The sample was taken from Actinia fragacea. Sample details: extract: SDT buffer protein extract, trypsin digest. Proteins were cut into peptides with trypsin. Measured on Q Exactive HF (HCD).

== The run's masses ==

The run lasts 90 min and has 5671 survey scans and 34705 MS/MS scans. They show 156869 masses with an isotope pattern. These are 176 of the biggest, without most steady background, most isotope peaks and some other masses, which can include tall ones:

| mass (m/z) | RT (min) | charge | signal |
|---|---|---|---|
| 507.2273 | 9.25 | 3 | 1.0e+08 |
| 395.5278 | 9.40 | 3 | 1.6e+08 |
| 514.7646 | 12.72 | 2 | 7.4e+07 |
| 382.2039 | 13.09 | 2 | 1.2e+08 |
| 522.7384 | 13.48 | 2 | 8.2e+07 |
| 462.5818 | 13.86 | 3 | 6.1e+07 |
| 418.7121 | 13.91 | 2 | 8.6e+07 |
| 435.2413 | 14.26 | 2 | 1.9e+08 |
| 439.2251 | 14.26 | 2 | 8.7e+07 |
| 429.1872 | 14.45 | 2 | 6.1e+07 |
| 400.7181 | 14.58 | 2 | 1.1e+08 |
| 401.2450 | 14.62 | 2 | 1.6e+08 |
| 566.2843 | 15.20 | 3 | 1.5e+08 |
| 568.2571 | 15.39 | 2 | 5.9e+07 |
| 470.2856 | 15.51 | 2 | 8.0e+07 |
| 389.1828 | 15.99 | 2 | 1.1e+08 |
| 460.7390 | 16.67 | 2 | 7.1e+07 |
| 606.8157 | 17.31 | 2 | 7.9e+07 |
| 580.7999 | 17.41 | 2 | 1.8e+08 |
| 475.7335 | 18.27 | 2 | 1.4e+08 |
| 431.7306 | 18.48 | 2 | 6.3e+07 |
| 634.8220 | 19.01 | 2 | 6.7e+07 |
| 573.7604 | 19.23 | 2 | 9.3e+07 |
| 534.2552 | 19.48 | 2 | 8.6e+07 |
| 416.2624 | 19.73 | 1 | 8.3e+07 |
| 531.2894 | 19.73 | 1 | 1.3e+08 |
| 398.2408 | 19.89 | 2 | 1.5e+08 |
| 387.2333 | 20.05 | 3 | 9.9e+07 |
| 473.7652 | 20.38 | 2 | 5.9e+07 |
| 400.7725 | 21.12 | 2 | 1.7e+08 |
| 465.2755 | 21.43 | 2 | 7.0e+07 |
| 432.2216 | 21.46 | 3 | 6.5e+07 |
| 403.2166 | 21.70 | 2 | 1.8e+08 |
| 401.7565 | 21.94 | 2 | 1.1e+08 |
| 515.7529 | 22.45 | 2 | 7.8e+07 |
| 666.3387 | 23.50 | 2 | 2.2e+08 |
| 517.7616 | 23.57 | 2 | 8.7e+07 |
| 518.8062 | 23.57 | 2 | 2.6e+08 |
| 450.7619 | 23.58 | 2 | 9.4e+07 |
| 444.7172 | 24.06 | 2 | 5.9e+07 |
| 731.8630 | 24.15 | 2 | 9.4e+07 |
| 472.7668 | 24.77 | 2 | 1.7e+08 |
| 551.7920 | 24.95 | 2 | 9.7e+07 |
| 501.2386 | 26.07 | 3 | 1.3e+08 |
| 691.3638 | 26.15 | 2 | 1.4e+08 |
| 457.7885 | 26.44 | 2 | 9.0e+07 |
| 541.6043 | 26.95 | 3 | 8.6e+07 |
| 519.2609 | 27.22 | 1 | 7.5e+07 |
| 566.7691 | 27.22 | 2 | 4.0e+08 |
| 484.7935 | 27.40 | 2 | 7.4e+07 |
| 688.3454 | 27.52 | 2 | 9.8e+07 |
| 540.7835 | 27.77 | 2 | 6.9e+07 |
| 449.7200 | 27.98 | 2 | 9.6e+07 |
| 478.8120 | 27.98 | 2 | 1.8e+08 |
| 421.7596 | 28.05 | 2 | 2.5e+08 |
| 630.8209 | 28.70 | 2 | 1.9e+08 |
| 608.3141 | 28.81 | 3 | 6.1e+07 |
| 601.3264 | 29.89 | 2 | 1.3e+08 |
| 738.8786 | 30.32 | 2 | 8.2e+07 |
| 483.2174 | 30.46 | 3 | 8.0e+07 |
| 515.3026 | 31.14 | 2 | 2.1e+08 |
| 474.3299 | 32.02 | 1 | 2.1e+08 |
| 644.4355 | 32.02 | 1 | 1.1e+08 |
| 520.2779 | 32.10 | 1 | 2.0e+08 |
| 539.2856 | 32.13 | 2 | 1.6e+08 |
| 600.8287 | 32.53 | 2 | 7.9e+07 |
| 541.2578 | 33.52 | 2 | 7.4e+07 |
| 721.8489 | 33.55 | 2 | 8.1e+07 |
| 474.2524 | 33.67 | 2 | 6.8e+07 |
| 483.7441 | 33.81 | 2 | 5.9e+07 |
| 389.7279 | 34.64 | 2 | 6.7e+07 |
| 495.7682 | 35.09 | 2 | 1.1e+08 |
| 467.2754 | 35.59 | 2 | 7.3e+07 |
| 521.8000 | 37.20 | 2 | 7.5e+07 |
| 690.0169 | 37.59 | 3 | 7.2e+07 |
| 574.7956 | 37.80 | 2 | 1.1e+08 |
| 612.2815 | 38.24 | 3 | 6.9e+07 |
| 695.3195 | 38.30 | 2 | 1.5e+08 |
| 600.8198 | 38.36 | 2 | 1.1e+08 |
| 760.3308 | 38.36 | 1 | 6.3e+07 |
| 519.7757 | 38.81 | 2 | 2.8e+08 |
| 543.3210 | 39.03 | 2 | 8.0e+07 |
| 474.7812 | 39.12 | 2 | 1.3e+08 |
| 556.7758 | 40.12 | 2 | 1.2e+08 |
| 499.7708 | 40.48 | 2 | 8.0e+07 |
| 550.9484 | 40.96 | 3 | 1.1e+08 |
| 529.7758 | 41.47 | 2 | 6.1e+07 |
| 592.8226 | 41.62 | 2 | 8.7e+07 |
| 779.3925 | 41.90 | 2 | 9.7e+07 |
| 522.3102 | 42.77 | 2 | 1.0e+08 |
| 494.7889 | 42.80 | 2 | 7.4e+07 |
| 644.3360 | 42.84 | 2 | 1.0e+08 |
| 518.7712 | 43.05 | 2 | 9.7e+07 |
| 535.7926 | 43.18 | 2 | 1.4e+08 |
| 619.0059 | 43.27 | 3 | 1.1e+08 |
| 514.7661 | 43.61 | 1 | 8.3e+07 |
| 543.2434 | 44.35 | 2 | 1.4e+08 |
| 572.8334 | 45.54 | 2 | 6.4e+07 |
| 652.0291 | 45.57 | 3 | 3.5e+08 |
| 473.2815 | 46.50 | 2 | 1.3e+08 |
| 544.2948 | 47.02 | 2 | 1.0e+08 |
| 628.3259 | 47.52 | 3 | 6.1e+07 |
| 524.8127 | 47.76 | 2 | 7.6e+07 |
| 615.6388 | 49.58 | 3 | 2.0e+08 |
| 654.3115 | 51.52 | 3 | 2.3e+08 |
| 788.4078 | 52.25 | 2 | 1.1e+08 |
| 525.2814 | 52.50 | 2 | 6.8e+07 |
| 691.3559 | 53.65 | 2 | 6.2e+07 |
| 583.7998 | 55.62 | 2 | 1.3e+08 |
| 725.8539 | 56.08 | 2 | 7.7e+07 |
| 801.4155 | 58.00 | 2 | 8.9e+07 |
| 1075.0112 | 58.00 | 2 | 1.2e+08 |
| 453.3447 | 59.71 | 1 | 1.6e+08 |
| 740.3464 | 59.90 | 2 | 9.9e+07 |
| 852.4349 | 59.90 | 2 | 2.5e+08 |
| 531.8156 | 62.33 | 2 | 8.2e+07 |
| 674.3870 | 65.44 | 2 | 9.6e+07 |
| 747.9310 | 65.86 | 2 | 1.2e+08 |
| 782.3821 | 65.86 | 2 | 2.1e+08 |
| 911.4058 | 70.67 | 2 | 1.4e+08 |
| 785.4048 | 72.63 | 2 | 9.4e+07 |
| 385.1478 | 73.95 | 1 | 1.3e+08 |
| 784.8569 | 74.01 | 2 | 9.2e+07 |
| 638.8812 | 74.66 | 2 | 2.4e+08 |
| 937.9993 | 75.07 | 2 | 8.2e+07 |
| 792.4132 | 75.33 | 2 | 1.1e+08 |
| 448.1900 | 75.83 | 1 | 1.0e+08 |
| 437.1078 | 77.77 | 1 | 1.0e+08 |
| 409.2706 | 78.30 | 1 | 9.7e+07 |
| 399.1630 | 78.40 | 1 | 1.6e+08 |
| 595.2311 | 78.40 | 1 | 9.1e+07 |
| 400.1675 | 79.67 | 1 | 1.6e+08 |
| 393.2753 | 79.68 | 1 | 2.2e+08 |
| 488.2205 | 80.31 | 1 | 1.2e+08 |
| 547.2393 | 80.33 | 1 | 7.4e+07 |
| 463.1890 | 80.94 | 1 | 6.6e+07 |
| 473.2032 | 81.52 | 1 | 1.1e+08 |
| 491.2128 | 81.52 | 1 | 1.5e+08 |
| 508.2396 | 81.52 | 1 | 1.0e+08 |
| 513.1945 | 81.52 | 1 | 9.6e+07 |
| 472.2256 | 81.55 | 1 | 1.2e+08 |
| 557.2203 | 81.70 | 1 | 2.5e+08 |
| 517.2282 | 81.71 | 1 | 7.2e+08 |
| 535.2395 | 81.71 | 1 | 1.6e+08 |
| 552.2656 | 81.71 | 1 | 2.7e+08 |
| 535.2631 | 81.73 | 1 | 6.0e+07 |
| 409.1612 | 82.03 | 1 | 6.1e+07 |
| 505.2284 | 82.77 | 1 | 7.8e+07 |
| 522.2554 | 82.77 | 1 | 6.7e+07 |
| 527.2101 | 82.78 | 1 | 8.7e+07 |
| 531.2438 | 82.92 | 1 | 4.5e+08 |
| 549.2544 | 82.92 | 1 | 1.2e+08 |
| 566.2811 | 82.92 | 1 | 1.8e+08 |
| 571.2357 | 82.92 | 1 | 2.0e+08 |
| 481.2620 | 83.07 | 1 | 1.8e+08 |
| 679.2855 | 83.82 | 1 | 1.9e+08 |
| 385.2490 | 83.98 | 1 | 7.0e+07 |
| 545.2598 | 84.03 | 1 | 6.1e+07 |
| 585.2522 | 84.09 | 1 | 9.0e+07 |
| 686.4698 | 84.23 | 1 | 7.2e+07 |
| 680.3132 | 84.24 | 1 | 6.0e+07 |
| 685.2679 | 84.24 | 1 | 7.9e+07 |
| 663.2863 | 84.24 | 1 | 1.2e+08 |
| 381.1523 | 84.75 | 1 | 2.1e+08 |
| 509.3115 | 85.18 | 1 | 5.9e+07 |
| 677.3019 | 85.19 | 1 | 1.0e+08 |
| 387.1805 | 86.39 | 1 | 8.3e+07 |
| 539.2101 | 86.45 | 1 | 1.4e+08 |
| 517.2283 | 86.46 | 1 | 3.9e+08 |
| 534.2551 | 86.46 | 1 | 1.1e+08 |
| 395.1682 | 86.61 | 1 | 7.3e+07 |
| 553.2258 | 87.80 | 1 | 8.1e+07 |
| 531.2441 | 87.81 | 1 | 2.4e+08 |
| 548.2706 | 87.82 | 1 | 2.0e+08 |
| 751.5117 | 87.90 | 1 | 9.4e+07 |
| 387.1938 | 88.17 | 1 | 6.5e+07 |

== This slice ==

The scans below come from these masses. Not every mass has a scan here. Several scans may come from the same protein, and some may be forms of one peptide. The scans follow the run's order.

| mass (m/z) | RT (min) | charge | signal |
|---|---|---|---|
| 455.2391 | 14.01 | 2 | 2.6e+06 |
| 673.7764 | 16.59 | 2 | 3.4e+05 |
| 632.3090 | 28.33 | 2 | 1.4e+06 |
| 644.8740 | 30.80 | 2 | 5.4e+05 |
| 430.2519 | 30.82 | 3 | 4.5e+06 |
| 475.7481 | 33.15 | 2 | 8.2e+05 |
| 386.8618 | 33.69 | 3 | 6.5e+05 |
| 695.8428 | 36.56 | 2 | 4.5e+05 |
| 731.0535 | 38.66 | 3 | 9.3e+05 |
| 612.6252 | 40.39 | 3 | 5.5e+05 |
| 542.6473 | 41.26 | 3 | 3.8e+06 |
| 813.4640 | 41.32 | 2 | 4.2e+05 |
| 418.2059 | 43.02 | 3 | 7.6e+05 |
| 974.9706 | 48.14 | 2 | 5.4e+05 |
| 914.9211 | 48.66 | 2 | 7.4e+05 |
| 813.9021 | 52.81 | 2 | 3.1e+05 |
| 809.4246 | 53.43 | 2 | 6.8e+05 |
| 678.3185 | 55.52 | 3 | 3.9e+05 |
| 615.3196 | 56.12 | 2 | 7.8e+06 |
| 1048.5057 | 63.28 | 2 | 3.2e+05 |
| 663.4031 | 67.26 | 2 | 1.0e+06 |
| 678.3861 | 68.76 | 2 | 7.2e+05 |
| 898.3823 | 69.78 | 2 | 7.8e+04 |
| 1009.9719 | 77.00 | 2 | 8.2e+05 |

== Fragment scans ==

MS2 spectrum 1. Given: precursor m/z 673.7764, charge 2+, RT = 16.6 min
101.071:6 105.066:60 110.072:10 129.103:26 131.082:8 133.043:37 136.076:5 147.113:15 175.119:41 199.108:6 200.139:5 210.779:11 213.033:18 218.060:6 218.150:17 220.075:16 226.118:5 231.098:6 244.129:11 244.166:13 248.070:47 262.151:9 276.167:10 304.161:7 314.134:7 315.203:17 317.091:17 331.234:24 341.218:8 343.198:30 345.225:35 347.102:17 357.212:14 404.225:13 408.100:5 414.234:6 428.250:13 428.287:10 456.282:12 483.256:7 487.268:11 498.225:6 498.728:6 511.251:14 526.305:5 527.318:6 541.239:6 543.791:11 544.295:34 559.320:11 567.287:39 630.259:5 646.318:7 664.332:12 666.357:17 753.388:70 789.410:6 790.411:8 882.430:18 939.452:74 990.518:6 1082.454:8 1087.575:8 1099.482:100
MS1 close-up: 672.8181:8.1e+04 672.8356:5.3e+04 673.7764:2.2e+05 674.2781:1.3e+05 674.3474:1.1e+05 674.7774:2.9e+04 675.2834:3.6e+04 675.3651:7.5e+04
Top hit: SC[+57.0215]C[+57.0215]GESVYQTR
Assignment confidence: confident, 99%
From: Uncharacterized protein LOC116299068 (LOC116299068, A0A6P8I6G8, Actinia tenebrosa)
Matched peaks: y9 1099.48, y8 939.45, y6 753.39, b2 248.07, y1 175.12, y4 567.29, imm(C(cam)) 133.04, y7 882.43, y5 666.36, internal C[+57.0215]GE 347.10, a2 220.08, y3 404.23, y2 276.17, y9-NH3 1082.45, internal C[+57.0215]G 218.06, imm(Q) 101.07, y9-H2O(2+) 541.24, imm(Y) 136.08, y10(2+) 630.26, b3 408.10

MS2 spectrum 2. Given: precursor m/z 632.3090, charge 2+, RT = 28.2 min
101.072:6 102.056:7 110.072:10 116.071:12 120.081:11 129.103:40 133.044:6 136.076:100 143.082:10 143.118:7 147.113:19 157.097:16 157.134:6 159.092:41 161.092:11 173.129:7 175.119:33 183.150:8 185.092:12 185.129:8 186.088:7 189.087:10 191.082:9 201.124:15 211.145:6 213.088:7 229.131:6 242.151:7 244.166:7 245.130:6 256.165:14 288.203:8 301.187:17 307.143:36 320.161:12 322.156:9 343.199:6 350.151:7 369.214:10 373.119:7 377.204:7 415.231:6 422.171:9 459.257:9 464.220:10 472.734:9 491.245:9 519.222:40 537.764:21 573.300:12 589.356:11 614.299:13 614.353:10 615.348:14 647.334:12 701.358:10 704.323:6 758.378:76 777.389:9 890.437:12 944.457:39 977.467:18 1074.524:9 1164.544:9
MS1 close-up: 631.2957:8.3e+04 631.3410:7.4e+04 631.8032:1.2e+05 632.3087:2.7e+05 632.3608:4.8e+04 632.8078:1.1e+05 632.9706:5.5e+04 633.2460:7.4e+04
Top hit: VGYWGQNSAGPK
Assignment confidence: confident, 99%
From: chitinase (LOC116287430, A0A6P8H3E3, Actinia tenebrosa)
Matched peaks: imm(Y) 136.08, y8 758.38, imm(W) 159.09, a2 129.10, y9 944.46, y1 147.11, y3 301.19, b2 157.10, y6 573.30, b3 320.16, y7 701.36, y9-NH3(2+) 464.22, internal YW-CO 322.16, y9(2+) 472.73, y5 459.26, y11 1164.54, y2 244.17, internal YW 350.15, internal GQ 186.09, imm(Q) 101.07

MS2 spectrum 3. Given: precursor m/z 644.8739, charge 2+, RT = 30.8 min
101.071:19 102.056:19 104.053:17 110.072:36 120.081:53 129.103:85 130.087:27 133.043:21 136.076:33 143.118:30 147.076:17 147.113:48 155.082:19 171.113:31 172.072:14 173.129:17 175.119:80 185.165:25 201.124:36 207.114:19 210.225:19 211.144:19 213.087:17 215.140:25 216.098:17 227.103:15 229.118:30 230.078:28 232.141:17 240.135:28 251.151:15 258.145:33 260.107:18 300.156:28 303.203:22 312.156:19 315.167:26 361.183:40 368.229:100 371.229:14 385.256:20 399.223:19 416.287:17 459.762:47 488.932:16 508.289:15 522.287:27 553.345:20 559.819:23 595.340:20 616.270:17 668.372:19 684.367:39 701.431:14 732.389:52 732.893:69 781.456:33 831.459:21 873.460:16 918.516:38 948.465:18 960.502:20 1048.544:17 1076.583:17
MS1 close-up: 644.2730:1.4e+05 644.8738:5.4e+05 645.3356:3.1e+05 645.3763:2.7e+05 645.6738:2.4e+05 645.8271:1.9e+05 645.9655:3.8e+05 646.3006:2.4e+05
Top hit: VASLHLDHLGVK
Assignment confidence: confident, 99%
From: Adenosylhomocysteinase (LOC116299112, A0A6P8I4X0, Actinia tenebrosa)
Matched peaks: y1-H2O 129.10, y1 147.11, y8(2+) 459.76, y8 918.52, imm(H) 110.07, y7 781.46, b3 258.15, b2 171.11, a2 143.12, b3-H2O 240.14, b10(2+) 522.29, y1-NH3 130.09, y10(2+) 559.82, y3 303.20, y11(2+) 595.34, y5 553.35, y6 668.37, y4 416.29, b8 873.46, b5 508.29, b4 371.23

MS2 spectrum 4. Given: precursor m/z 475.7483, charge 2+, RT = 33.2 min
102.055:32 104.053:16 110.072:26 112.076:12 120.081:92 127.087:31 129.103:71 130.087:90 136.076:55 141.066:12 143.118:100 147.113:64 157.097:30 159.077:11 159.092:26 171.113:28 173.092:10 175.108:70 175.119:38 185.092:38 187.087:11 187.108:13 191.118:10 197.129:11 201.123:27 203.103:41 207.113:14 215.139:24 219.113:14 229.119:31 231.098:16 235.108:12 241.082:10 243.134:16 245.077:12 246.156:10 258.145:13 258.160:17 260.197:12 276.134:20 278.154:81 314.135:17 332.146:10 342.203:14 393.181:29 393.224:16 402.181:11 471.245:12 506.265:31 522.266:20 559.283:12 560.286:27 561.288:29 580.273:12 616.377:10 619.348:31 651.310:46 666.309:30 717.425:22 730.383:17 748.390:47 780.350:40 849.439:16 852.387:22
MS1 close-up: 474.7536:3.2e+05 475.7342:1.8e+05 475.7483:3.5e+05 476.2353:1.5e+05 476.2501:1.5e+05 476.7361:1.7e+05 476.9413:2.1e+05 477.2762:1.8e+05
Top hit: TTEILDMK
Assignment confidence: confident, 99%
From: Heterogeneous nuclear ribonucleoprotein A1-like (LOC116292888, A0A6P8HM69, Actinia tenebrosa)
Matched peaks: y1-NH3 130.09, y2 278.15, y1-H2O 129.10, a2 175.11, y1 147.11, y6 748.39, b2 203.10, b2-H2O 185.09, imm(E) 102.06, y4 506.27, y5 619.35, y3 393.18, y6-H2O 730.38, b3-H2O 314.14, imm(M) 104.05, y7 849.44, internal ILD 342.20, internal EILD 471.25, b3 332.15

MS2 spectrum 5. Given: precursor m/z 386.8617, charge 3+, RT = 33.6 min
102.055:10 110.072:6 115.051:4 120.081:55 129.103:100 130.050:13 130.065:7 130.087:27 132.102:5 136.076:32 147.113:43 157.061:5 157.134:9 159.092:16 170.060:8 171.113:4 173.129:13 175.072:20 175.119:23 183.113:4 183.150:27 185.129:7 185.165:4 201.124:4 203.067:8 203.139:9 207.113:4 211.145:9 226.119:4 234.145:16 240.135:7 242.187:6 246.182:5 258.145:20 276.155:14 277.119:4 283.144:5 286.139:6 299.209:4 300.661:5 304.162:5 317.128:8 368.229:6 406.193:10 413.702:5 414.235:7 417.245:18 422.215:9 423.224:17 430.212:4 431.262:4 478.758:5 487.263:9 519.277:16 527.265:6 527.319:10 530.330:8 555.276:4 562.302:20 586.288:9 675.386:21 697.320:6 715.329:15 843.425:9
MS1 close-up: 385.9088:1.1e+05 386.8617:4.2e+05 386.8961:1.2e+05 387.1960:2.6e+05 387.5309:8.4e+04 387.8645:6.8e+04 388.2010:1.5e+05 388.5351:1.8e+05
Top hit: DSLKEYFEK
Assignment confidence: confident, 99%
From: Heterogeneous nuclear ribonucleoprotein A1-like (LOC116292888, A0A6P8HM69, Actinia tenebrosa)
Matched peaks: y1-H2O 129.10, imm(F) 120.08, y1 147.11, imm(Y) 136.08, y1-NH3 130.09, y2-H2O 258.15, a2 175.07, y3 423.22, y5 715.33, y2 276.16, imm(E) 102.06, y3-NH3 406.19, y4 586.29, y6 843.43, y6(2+) 422.22, b2 203.07, y5-H2O 697.32, y6-NH3(2+) 413.70, y7(2+) 478.76, b5-H2O 555.28
Likely co-fragmented peptide: KAVDLLLGDSK, 3+, precursor 386.90. Ions: y2 234.15, b3 299.21, b4 414.24, y5 519.28, b5 527.32

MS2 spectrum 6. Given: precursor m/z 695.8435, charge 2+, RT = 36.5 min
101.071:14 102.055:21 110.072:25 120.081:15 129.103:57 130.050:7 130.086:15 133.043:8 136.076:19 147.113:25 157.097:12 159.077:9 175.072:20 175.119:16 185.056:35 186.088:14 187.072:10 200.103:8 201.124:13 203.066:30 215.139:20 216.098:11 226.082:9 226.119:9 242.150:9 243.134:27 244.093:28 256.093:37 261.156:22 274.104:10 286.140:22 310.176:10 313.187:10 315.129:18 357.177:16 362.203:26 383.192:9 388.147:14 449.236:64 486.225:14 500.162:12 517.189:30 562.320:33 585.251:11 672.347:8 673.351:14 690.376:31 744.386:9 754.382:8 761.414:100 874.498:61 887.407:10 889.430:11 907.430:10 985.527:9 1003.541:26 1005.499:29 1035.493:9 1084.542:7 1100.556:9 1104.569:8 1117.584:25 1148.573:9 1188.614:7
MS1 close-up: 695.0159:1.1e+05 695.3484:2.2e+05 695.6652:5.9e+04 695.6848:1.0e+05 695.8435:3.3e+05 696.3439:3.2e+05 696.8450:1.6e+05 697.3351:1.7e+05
Top hit: no peptide assigned

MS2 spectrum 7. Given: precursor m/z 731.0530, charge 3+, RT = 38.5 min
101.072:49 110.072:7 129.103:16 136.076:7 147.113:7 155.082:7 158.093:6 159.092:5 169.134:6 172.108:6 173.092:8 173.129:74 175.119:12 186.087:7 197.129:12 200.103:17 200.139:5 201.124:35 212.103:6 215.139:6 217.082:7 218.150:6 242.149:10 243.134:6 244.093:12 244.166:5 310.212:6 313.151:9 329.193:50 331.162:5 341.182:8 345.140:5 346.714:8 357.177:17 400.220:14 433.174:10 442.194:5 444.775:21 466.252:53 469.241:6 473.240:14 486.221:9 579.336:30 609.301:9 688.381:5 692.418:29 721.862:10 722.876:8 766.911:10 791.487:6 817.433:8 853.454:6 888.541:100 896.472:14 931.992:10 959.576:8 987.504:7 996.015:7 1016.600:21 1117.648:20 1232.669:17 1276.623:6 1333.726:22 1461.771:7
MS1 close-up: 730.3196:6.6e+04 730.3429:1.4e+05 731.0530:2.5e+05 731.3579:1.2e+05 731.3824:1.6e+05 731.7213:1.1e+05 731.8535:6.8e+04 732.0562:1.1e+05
Top hit: SLQASATAQTDTGAPVIIHPGR
Assignment confidence: confident, 99%
From: Phosphotriesterase-related protein-like (LOC116288814, A0A6P8H7Q8, Actinia tenebrosa)
Matched peaks: y8 888.54, a2 173.13, y4 466.25, y3 329.19, imm(Q) 101.07, b2 201.12, y5 579.34, y6 692.42, y13 1333.73, y10 1016.60, y8(2+) 444.78, y11 1117.65, internal QA 200.10, y12 1232.67, y18(2+) 896.47, b4 400.22, y1 175.12, internal PV 197.13, y15(2+) 766.91, internal LQ 242.15, b19(2+) 931.99, y16(2+) 817.43, y14-NH3(2+) 722.88, y6(2+) 346.71, y9 959.58, internal AT 173.09, y14 1461.77, y20-NH3(2+) 987.50, internal PG 155.08, imm(H) 110.07, internal TD 217.08, y20(2+) 996.02, y7 791.49, internal QA-CO 172.11, internal PVI 310.21, internal PV-CO 169.13, y1-NH3 158.09, b5-H2O 469.24, internal QTD 345.14, internal ASAT 331.16

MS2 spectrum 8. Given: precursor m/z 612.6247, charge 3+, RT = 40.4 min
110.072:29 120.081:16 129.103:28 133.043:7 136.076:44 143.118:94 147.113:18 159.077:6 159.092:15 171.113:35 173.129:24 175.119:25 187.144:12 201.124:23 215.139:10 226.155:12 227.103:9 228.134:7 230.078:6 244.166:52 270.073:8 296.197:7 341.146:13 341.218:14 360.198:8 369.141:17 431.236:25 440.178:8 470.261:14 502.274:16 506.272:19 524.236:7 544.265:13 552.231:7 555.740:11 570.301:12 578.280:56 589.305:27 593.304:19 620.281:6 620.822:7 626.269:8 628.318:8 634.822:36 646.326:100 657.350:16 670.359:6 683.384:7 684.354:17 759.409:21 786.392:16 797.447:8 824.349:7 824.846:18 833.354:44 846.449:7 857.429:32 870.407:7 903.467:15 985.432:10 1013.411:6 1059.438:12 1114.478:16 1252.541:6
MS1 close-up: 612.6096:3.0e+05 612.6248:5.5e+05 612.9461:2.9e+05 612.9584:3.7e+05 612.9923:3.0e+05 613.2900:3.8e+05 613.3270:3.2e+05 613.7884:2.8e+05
Top hit: ISLGGDTC[+57.0215]DGTLGSAANAR
Assignment confidence: probable, 90%
From: chitinase (LOC116287430, A0A6P8H3E3, Actinia tenebrosa)
Matched peaks: y7 646.33, y6 589.31, y1 175.12, y4 431.24, a2 173.13, b2 201.12, y8 759.41, y5 502.27, b11-H2O 1059.44, y7-H2O 628.32, y3 360.20, internal LGG 228.13, b3-H2O 296.20, imm(C(cam)) 133.04, internal GGD 230.08

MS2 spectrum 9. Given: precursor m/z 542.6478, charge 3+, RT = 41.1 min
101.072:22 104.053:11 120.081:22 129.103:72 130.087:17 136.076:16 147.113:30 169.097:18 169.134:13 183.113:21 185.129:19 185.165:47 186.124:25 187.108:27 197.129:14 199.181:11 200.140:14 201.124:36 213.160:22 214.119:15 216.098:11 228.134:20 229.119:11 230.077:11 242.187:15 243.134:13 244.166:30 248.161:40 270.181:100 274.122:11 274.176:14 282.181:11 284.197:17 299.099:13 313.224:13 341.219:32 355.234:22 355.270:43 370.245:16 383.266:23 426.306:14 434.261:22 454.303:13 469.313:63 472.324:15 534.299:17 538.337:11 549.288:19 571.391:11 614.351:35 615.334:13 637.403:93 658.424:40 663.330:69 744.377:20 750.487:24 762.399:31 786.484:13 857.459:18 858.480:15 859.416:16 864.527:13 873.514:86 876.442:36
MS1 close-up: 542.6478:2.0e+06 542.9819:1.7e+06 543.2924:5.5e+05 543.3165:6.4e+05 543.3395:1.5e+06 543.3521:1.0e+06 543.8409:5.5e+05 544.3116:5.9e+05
Top hit: GALKVPAINVNDSVTK
Assignment confidence: confident, 99%
From: Adenosylhomocysteinase (LOC116299112, A0A6P8I4X0, Actinia tenebrosa)
Matched peaks: b7 637.40, y1-H2O 129.10, y6 663.33, b5 469.31, y2 248.16, y8 876.44, y7 762.40, y1 147.11, b8 750.49, a2 101.07, y4 434.26, y5 549.29, y1-NH3 130.09, y8-NH3 859.42, b4 370.25, internal ALK 313.22, b9 864.53, internal PAI 282.18
Likely co-fragmented peptide: VISQSVAILR, 2+, precursor 543.34. Ions: b2 213.16, y4 472.32, y5 571.39, b6 614.35, y6 658.42, y7 786.48, y8 873.51

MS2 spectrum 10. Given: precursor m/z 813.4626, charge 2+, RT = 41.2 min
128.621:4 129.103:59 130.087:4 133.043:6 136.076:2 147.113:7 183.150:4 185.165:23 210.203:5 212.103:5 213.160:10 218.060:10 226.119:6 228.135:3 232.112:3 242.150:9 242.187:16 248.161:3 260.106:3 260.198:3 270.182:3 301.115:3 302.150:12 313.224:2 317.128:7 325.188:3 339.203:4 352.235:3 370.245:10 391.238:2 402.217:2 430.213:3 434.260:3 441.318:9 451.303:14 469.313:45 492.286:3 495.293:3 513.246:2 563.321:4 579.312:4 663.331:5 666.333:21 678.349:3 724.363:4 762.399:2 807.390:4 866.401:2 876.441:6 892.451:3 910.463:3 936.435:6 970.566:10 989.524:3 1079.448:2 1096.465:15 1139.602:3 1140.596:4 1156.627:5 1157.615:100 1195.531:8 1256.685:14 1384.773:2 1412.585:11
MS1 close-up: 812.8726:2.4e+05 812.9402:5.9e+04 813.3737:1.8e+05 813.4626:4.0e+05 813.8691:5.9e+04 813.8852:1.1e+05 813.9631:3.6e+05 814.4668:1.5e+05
The same neutral mass as scan 9, at another charge and at about the same time. Shared peaks include that scan's b4, b5, y1, y2, y4, y6, y7 and y8.
Top hit: GALKVPAINVNDSVTK
Assignment confidence: probable, 90%
From: Adenosylhomocysteinase (LOC116299112, A0A6P8I4X0, Actinia tenebrosa)
Matched peaks: y11 1157.62, y1-H2O 129.10, b5 469.31, internal LK 242.19, y12 1256.69, b5-H2O 451.30, b4 370.25, a5 441.32, b3 242.15, y1 147.11, y8 876.44, y6 663.33, y11-NH3 1140.60, y11(2+) 579.31, y1-NH3 130.09, y11-H2O 1139.60, y2 248.16, y4 434.26, y8-NH3(2+) 430.21, internal IN 228.14, y9 989.52, internal PAINV 495.29, b4-H2O 352.24, y13 1384.77, y7 762.40, internal ALK 313.22
Likely co-fragmented peptide: IVGC[+57.0215]VC[+57.0215]EEDATMIK, 2+, precursor 812.87. Ions: b2 213.16, y2 260.20, b3 270.18, y3 391.24, y4 492.29, y5 563.32, y6 678.35, y7 807.39, y8 936.44, y9 1096.47, y10 1195.53, y12 1412.59

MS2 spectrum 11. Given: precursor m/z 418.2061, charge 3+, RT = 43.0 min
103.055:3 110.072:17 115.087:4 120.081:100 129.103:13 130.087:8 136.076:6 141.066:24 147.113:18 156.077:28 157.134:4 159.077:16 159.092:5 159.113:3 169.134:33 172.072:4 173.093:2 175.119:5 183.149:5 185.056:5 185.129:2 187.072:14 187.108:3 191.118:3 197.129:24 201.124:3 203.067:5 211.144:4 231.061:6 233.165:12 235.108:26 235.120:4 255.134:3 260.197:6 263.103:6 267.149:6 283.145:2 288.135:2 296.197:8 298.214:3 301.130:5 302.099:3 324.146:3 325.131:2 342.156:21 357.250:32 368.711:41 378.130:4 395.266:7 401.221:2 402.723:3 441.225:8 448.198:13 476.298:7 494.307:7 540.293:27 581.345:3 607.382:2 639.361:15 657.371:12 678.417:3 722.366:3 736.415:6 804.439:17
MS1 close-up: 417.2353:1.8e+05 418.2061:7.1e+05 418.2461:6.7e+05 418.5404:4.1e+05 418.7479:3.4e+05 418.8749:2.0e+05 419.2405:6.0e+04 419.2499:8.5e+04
Top hit: ADDFFYHPLK
Assignment confidence: confident, 99%
From: Uncharacterized protein LOC116287108 (LOC116287108, A0A6P8HA61, Actinia tenebrosa)
Matched peaks: imm(F) 120.08, y3 357.25, y1 147.11, imm(H) 110.07, y6 804.44, a2 159.08, b2 187.07, internal FYH 448.20, y1-H2O 129.10, y5 657.37, y1-NH3 130.09, y4 494.31, y4-H2O 476.30, imm(Y) 136.08, y2 260.20, internal DDF 378.13, b3 302.10, y6(2+) 402.72

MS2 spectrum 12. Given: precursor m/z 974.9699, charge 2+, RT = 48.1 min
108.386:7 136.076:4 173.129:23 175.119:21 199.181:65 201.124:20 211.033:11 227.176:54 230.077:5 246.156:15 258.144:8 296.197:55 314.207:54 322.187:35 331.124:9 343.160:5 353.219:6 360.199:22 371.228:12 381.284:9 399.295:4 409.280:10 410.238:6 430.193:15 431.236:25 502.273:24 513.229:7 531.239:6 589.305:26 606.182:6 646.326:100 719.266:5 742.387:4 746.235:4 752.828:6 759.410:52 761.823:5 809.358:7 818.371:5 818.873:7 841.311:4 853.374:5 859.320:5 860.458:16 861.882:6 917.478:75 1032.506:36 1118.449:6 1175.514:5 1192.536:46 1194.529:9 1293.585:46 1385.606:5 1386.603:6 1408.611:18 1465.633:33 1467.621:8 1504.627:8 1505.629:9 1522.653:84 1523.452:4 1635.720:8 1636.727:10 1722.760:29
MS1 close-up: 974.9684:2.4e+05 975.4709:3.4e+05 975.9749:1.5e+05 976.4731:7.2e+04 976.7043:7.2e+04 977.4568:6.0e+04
Compared with scan 8, this peptide measures about 113.07 Da heavier. Shared peaks include scan 8's y1, y3, y4, y5, y6, y7 and y8.
Top hit: LISLGGDTC[+57.0215]DGTLGSAANAR
Assignment confidence: confident, 99%
From: chitinase (LOC116287430, A0A6P8H3E3, Actinia tenebrosa)
Matched peaks: y7 646.33, y16 1522.65, y10 917.48, a2 199.18, b3-H2O 296.20, b3 314.21, b2 227.18, y8 759.41, y12 1192.54, y13 1293.59, y11 1032.51, y15 1465.63, y18 1722.76, y6 589.31, y4 431.24, y5 502.27, internal IS-CO 173.13, y3 360.20, y1 175.12, internal IS 201.12, y14 1408.61, y9 860.46, y2 246.16, internal ISLG 371.23, b4-H2O 409.28, y16-NH3 1505.63, internal GGDT 331.12, internal SLG 258.14, y17(2+) 13C 818.87, y18(2+) 861.88, y16-H2O(2+) 752.83, y12-NH3 1175.51, y16(2+) 761.82, y17(2+) 818.37, internal GGD 230.08, internal LGGD 343.16, y18-NH3(2+) 853.37, y8-NH3 742.39

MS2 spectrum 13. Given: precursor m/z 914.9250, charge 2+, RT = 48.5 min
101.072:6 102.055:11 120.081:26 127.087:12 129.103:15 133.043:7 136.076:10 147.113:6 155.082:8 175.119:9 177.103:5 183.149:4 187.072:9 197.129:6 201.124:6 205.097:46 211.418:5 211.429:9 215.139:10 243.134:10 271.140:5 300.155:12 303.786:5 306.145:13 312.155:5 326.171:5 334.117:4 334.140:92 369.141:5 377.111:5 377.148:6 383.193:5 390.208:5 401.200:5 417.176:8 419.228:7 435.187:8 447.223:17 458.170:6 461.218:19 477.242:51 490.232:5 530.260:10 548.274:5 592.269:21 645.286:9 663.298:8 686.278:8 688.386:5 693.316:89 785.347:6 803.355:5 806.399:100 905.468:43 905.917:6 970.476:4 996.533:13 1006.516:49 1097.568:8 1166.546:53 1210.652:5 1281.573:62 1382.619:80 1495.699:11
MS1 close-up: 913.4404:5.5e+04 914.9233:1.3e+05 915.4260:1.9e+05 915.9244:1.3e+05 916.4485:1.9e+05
Top hit: not identified

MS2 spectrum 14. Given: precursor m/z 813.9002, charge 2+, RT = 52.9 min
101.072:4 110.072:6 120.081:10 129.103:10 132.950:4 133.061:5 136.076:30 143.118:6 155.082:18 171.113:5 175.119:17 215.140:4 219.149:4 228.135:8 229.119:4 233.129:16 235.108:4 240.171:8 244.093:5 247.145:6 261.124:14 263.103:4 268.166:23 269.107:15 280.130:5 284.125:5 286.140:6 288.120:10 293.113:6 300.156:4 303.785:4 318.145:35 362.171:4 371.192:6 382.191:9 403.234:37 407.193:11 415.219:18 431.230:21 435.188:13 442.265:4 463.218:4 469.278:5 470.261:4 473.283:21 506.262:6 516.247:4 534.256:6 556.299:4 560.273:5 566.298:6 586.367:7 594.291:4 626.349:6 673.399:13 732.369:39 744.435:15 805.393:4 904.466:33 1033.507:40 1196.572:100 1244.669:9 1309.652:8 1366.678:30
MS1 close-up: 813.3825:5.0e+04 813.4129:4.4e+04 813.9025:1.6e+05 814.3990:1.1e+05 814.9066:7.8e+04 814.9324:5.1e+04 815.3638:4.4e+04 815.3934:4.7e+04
Top hit: YPGIYEC[+57.0215]ASIGGAIR
Assignment confidence: confident, 99%
From: chitinase (LOC116287430, A0A6P8H3E3, Actinia tenebrosa)
Matched peaks: y11 1196.57, y10 1033.51, y14(2+) 732.37, a4 403.23, b3 318.15, y9 904.47, imm(Y) 136.08, y13 1366.68, internal PGI 268.17, y5 473.28, b4 431.23, internal PG 155.08, y1 175.12, a2 233.13, y8 744.44, b2 261.12, y7 673.40, internal IGG 228.14, y12 1309.65, y6 586.37, internal GI-CO 143.12, a5 566.30, internal YE 293.11, internal GI 171.11, internal PGIYE 560.27, b5 594.29, internal GIYE 463.22, precursor-NH3(2+) 805.39

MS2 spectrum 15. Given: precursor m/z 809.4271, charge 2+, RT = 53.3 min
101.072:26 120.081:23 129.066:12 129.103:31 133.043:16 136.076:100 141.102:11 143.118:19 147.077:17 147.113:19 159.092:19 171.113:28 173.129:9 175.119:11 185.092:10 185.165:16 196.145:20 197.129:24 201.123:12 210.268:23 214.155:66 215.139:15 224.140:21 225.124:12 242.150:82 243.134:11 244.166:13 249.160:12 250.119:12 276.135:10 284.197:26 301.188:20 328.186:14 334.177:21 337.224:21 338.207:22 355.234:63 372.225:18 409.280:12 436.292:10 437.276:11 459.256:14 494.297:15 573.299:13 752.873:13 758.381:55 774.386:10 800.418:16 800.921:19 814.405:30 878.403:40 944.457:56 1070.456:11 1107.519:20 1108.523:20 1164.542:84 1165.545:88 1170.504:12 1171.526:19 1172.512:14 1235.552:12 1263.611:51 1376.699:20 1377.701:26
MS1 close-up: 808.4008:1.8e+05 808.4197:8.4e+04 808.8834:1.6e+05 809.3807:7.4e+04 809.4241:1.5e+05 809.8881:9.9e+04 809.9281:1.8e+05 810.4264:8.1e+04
Relative to scan 2, this peptide measures about 354.24 Da heavier. Recurring here: scan 2's y1, y2, y3, y5, y6, y8, y9 and y11.
Top hit: QLLVGYWGQNSAGPK
Assignment confidence: confident, 99%
From: chitinase (LOC116287430, A0A6P8H3E3, Actinia tenebrosa)
Matched peaks: imm(Y) 136.08, y11 13C 1165.55, y11 1164.54, b2 242.15, a2 214.16, b3 355.23, y9 944.46, y8 758.38, y12 1263.61, y1-H2O 129.10, y13 13C 1377.70, a1 101.07, b3-NH3 338.21, b3-H2O 337.22, b2-H2O 224.14, y13 1376.70, y3 301.19, y10 13C 1108.52, y10 1107.52, precursor-H2O(2+) 13C 800.92, y1 147.11, imm(W) 159.09, y4 372.23, precursor-H2O(2+) 800.42, b5-NH3 494.30, y5 459.26, y2 244.17, y6 573.30, internal AG 129.07, b2-NH3 225.12, b4-NH3 437.28, b4-H2O 436.29

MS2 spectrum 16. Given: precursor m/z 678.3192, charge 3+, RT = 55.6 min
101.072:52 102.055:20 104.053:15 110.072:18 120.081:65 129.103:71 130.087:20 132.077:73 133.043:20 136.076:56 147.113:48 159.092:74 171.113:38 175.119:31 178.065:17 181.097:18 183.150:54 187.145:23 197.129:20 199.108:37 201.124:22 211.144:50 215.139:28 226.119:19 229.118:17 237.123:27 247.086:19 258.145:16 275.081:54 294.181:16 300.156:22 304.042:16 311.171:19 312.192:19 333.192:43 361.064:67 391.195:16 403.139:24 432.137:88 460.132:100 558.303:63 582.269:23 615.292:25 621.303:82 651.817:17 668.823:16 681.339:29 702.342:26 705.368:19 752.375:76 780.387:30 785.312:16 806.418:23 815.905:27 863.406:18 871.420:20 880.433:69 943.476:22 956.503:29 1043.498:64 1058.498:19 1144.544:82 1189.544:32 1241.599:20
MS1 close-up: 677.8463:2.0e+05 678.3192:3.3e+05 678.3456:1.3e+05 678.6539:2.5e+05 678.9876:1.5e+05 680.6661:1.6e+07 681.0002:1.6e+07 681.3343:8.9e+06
Top hit: NC[+57.0215]QAGVTIMDHTFPQWK
Assignment confidence: confident, 99%
From: Uncharacterized protein LOC116287108 (LOC116287108, A0A6P8HA61, Actinia tenebrosa)
Matched peaks: imm(W) 159.09, y1-H2O 129.10, imm(F) 120.08, y4 558.30, b2 275.08, imm(Q) 101.07, y1 147.11, y2 333.19, y9 1189.54, y13(2+) 780.39, y14(2+) 815.91, y11(2+) 702.34, b3 403.14, y6 806.42, y7 943.48, imm(C(cam)) 133.04, y15-NH3(2+) 871.42, y1-NH3 130.09, y8 1058.50, y5 705.37, a2 247.09, imm(H) 110.07, y10(2+) 651.82, internal GVT 258.15, imm(M) 104.05

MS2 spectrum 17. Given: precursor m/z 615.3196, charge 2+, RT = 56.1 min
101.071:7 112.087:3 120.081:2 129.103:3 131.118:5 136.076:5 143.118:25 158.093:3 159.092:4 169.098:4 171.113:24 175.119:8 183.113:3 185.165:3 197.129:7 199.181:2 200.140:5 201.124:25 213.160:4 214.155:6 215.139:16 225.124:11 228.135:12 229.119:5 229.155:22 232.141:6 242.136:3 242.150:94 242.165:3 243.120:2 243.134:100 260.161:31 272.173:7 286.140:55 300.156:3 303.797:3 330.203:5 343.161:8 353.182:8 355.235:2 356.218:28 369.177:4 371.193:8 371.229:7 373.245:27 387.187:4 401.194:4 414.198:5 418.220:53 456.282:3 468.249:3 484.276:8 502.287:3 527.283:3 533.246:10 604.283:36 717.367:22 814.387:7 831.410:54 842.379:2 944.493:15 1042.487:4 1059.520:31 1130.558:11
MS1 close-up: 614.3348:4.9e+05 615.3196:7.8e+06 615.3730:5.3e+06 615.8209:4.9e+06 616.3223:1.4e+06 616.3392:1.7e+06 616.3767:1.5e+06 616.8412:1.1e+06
Top hit: VADINLADWGR
Assignment confidence: confident, 99%
From: Adenosylhomocysteinase (LOC116299112, A0A6P8I4X0, Actinia tenebrosa)
Matched peaks: b3 286.14, y7 831.41, y3 418.22, y5 604.28, y9 1059.52, internal DI-CO 201.12, a2 143.12, b2 171.11, y6 717.37, y8 944.49, internal IN 228.14, y10 1130.56, y4 533.25, y1 175.12, internal DIN 343.16, y7-NH3 814.39, y2 232.14, internal DI 229.12, internal ADIN 414.20, internal IN-CO 200.14, y3-NH3 401.19, imm(W) 159.09, y9-NH3 1042.49, y1-NH3 158.09, internal ADI 300.16, imm(R-NH3) 112.09

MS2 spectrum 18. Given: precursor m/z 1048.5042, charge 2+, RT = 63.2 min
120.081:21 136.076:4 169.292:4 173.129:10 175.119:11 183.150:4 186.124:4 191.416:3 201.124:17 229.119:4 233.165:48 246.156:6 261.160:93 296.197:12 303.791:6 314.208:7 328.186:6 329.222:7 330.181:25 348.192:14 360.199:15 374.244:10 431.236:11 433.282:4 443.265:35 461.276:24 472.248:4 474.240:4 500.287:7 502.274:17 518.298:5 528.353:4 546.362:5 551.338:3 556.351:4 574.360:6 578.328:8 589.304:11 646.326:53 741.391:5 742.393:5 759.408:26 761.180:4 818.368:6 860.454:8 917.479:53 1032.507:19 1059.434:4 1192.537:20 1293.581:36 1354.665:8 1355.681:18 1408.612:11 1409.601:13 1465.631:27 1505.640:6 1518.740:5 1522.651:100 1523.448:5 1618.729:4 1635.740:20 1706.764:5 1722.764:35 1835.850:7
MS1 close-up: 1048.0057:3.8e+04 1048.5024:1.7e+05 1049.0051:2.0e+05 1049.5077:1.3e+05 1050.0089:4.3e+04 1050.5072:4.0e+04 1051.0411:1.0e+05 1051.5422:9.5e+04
Against scan 12, the neutral mass is about 147.07 Da heavier. Recurring here: that scan's y11, y12, y13, y14, y15, y16, y17(2+) and y18. Moved by the same mass: that scan's b2 to 374.24 (b3 here), b3 to 461.28 (b4 here).
Top hit: FLISLGGDTC[+57.0215]DGTLGSAANAR
Assignment confidence: probable, 90%
From: chitinase (LOC116287430, A0A6P8H3E3, Actinia tenebrosa)
Matched peaks: y16 1522.65, b2 261.16, y10 917.48, y7 646.33, a2 233.17, y13 1293.58, y18 1722.76, b4-H2O 443.27, y15 1465.63, y8 759.41, b4 461.28, imm(F) 120.08, y17 1635.74, y12 1192.54, y11 1032.51, y5 502.27, internal IS 201.12, y3 360.20, internal LIS-H2O 296.20, y6 589.30, y14 1408.61, y1 175.12, y4 431.24, b3 374.24, internal IS-CO 173.13, y9 860.45, y19 1835.85, internal LIS 314.21, y16-NH3 1505.64, y17(2+) 818.37, y2 246.16, b5 574.36, a5 546.36, b5-H2O 556.35, a4 433.28

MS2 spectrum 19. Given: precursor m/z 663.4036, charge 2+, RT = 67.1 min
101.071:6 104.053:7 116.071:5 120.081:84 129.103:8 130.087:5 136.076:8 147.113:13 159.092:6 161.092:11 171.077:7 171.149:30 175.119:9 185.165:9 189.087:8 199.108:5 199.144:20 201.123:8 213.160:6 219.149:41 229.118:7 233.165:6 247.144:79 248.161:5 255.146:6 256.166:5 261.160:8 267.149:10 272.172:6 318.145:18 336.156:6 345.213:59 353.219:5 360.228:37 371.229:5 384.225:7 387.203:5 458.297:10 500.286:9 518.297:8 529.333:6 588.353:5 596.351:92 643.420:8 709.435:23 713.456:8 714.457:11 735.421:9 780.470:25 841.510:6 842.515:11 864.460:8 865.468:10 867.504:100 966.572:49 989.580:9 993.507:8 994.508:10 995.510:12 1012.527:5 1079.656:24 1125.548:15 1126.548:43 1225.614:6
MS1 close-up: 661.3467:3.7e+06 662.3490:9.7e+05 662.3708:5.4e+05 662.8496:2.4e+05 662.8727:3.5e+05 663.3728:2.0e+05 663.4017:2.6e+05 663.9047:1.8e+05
Top hit: VFLVSALPGGLPR
Assignment confidence: confident, 99%
From: Uncharacterized protein LOC116287108 (LOC116287108, A0A6P8HA61, Actinia tenebrosa)
Matched peaks: y9 867.50, y6 596.35, imm(F) 120.08, b2 247.14, y10 966.57, a2 219.15, b3 360.23, y8 780.47, y11 1079.66, y7 709.44, internal LV-CO 185.17, y1 175.12, internal FL 261.16, internal LV 213.16, y2 272.17, internal FL-CO 233.17, y2-NH3 255.15, internal LVSA 371.23
Likely co-fragmented peptide: TSFFQALAIPTK, 2+, precursor 662.37. Ions: y1 147.11, b2 189.09, y2 248.16, b3 336.16, y3 345.21, y4 458.30, y5 529.33, y7 713.46, y8 841.51

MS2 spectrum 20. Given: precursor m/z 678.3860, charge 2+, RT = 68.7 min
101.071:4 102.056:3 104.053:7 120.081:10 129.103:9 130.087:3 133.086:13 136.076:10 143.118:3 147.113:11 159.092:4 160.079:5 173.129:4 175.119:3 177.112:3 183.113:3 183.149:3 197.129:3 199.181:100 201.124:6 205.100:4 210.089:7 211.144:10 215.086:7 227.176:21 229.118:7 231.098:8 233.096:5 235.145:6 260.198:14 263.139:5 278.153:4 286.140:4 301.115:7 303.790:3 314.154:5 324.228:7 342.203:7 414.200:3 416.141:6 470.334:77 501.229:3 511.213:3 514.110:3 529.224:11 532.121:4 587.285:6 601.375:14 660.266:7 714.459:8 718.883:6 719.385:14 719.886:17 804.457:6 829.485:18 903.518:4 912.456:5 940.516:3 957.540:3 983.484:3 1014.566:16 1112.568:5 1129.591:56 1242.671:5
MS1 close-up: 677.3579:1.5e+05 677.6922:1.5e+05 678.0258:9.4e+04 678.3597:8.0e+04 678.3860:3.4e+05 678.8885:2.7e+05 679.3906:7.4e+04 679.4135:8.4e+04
Top hit: IIDGQDLMPLLK
Assignment confidence: confident, 99%
From: Uncharacterized protein LOC116287108 (LOC116287108, A0A6P8HA61, Actinia tenebrosa)
Matched peaks: a2 199.18, y4 470.33, y10 1129.59, b2 227.18, y7 829.49, y9 1014.57, y5 601.38, y2 260.20, y1 147.11, internal PL 211.14, y1-H2O 129.10, y6 714.46, internal PLL 324.23, internal ID 229.12, b3 342.20, internal DGQ 301.12, imm(M) 104.05, internal DGQD 416.14, internal ID-CO 201.12, y11 1242.67, y10-NH3 1112.57, internal IDG 286.14, imm(Q) 101.07, y1-NH3 130.09, y8 957.54, internal IDGQ 414.20, internal PL-CO 183.15, b9 983.48, y8-NH3 940.52

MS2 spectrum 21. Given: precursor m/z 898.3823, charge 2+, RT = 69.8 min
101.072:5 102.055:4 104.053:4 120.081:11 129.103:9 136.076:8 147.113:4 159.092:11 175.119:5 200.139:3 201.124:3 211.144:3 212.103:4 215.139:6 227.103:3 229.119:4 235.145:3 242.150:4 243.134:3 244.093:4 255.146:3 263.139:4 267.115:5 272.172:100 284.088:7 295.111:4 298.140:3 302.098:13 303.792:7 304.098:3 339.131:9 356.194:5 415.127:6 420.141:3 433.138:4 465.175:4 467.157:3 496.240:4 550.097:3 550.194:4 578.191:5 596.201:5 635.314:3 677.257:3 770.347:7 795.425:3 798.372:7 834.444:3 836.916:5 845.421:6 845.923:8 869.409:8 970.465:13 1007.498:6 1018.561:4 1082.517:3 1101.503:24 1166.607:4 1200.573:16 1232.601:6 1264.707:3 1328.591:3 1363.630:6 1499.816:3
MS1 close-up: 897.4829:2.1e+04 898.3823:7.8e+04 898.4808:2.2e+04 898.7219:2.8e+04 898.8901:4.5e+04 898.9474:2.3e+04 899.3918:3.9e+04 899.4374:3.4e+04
Top hit: EGDMYVMTAYFTDPR
Assignment confidence: probable, 90%
From: Uncharacterized protein LOC116302858 (LOC116302858, A0A6P8IMR5, Actinia tenebrosa)
Matched peaks: y2 272.17, y9 1101.50, y10 1200.57, b3 302.10, y8 970.47, imm(F) 120.08, y7 869.41, imm(Y) 136.08, b3-H2O 284.09, y6 798.37, b4-H2O 415.13, y11 1363.63, b5 596.20, b5-H2O 578.19, y1 175.12, internal MY-CO 267.12, internal MY 295.11, b4 433.14, imm(M) 104.05, a1 102.06, internal YV 263.14, internal GDMY 467.16, y5 635.31, b6-H2O 677.26, internal YV-CO 235.15, y2-NH3 255.15, internal GDM 304.10

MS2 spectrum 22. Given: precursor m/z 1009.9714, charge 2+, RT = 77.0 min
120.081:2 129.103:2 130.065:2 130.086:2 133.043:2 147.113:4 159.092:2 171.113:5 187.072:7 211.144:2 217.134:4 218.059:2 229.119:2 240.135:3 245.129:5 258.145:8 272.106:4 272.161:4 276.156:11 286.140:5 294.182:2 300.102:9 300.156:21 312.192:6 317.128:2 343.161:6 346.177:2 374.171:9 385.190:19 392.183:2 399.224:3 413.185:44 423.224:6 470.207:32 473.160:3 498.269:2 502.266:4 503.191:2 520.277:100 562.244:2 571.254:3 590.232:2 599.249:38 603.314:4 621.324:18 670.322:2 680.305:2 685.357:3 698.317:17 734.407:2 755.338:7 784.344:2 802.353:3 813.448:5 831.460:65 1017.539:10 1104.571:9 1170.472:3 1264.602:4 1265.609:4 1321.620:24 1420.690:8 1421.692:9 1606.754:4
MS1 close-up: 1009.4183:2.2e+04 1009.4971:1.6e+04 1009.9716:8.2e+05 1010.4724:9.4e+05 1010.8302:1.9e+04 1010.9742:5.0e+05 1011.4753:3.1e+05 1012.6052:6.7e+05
Top hit: C[+39.9949]GVIGEVGC[+57.0215]SWPLTPFEK
Assignment confidence: likely, 70%
Other candidates: something unlisted (unlikely, 30%)
From: Phosphotriesterase-related protein-like (LOC116288814, A0A6P8H7Q8, Actinia tenebrosa), if the peptide is right
Matched peaks: y4 520.28, y7 831.46, b4 413.19, b6 599.25, b5 470.21, y11 1321.62, internal IGE 300.16, a4 385.19, y5 621.32, b7 698.32, y2 276.16, y8 1017.54, internal PFE 374.17, b3 300.10, y12 13C 1421.69, y9 1104.57, y12 1420.69, y2-H2O 258.15, b8 755.34, internal GE 187.07, y3 423.22, internal PLT 312.19, internal GEVG 343.16, y7-H2O 813.45, internal GEV 286.14, internal PF 245.13, internal IG 171.11, a3 272.11, y5-H2O 603.31, y14 1606.75, y1 147.11, y10 13C 1265.61, y10 1264.60, internal PF-CO 217.13, y4-H2O 502.27, a6 571.25, internal VIGE 399.22, b11-H2O 1170.47, internal PLTPFE 685.36, y1-H2O 129.10, internal PL 211.14, imm(F) 120.08, internal WPLT 498.27, imm(W) 159.09, internal VGC[+57.0215] 317.13, y6 734.41, y1-NH3 130.09, internal PLT-H2O 294.18, imm(C(cam)) 133.04, a7 670.32, internal TPF 346.18, internal EV 229.12, b7-H2O 680.31, internal GC[+57.0215] 218.06

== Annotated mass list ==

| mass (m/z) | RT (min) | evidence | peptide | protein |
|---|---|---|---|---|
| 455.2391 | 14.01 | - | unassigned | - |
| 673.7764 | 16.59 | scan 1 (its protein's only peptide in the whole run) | SC[+57.0215]C[+57.0215]GESVYQTR | Uncharacterized protein LOC116299068 (A0A6P8I6G8) (rests on one peptide) |
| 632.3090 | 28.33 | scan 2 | VGYWGQNSAGPK | chitinase (A0A6P8H3E3) |
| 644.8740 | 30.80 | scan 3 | VASLHLDHLGVK | Adenosylhomocysteinase (A0A6P8I4X0) |
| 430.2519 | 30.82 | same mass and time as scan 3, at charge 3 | VASLHLDHLGVK | Adenosylhomocysteinase (A0A6P8I4X0) |
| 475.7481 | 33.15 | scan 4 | TTEILDMK | Heterogeneous nuclear ribonucleoprotein A1-like (A0A6P8HM69) |
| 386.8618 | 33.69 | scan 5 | DSLKEYFEK | Heterogeneous nuclear ribonucleoprotein A1-like (A0A6P8HM69) |
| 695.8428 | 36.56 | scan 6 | unassigned | - |
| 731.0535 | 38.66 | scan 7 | SLQASATAQTDTGAPVIIHPGR | Phosphotriesterase-related protein-like (A0A6P8H7Q8) |
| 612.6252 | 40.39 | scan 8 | ISLGGDTC[+57.0215]DGTLGSAANAR | chitinase (A0A6P8H3E3) |
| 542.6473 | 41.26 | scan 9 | GALKVPAINVNDSVTK | Adenosylhomocysteinase (A0A6P8I4X0) |
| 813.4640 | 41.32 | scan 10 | GALKVPAINVNDSVTK | Adenosylhomocysteinase (A0A6P8I4X0) |
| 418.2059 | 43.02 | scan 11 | ADDFFYHPLK | Uncharacterized protein LOC116287108 (A0A6P8HA61) |
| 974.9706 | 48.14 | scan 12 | LISLGGDTC[+57.0215]DGTLGSAANAR | chitinase (A0A6P8H3E3) |
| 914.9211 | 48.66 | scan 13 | unassigned | - |
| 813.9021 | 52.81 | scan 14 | YPGIYEC[+57.0215]ASIGGAIR | chitinase (A0A6P8H3E3) |
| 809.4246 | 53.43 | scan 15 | QLLVGYWGQNSAGPK | chitinase (A0A6P8H3E3) |
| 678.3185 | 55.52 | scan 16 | NC[+57.0215]QAGVTIMDHTFPQWK | Uncharacterized protein LOC116287108 (A0A6P8HA61) |
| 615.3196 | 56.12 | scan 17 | VADINLADWGR | Adenosylhomocysteinase (A0A6P8I4X0) |
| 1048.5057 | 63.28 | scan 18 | FLISLGGDTC[+57.0215]DGTLGSAANAR | chitinase (A0A6P8H3E3) |
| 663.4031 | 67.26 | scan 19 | VFLVSALPGGLPR | Uncharacterized protein LOC116287108 (A0A6P8HA61) |
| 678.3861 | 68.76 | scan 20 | IIDGQDLMPLLK | Uncharacterized protein LOC116287108 (A0A6P8HA61) |
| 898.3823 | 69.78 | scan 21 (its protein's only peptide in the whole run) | EGDMYVMTAYFTDPR | Uncharacterized protein LOC116302858 (A0A6P8IMR5) (rests on one peptide) |
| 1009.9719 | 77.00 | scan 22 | C[+39.9949]GVIGEVGC[+57.0215]SWPLTPFEK (uncertain) | Phosphotriesterase-related protein-like (A0A6P8H7Q8), if the peptide is right |

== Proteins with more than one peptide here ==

- Scans 2, 8, 12, 14, 15 and 18: 6 peptides of chitinase (LOC116287430, A0A6P8H3E3, Actinia tenebrosa). These scans cover residues 33-47, 103-117 and 126-146 of its 442 residues.
- Scans 3, 9, 10 and 17: 3 peptides of Adenosylhomocysteinase (LOC116299112, A0A6P8I4X0, Actinia tenebrosa). These scans cover residues 11-21, 174-189 and 396-407 of its 434 residues.
- Scans 4 and 5: 2 peptides of Heterogeneous nuclear ribonucleoprotein A1-like (LOC116292888, A0A6P8HM69, Actinia tenebrosa). These scans cover residues 24-32 and 64-71 of its 645 residues.
- Scans 11, 16, 19 and 20: 4 peptides of Uncharacterized protein LOC116287108 (LOC116287108, A0A6P8HA61, Actinia tenebrosa). These scans cover residues 780-792, 823-832, 848-864 and 1095-1106 of its 1256 residues.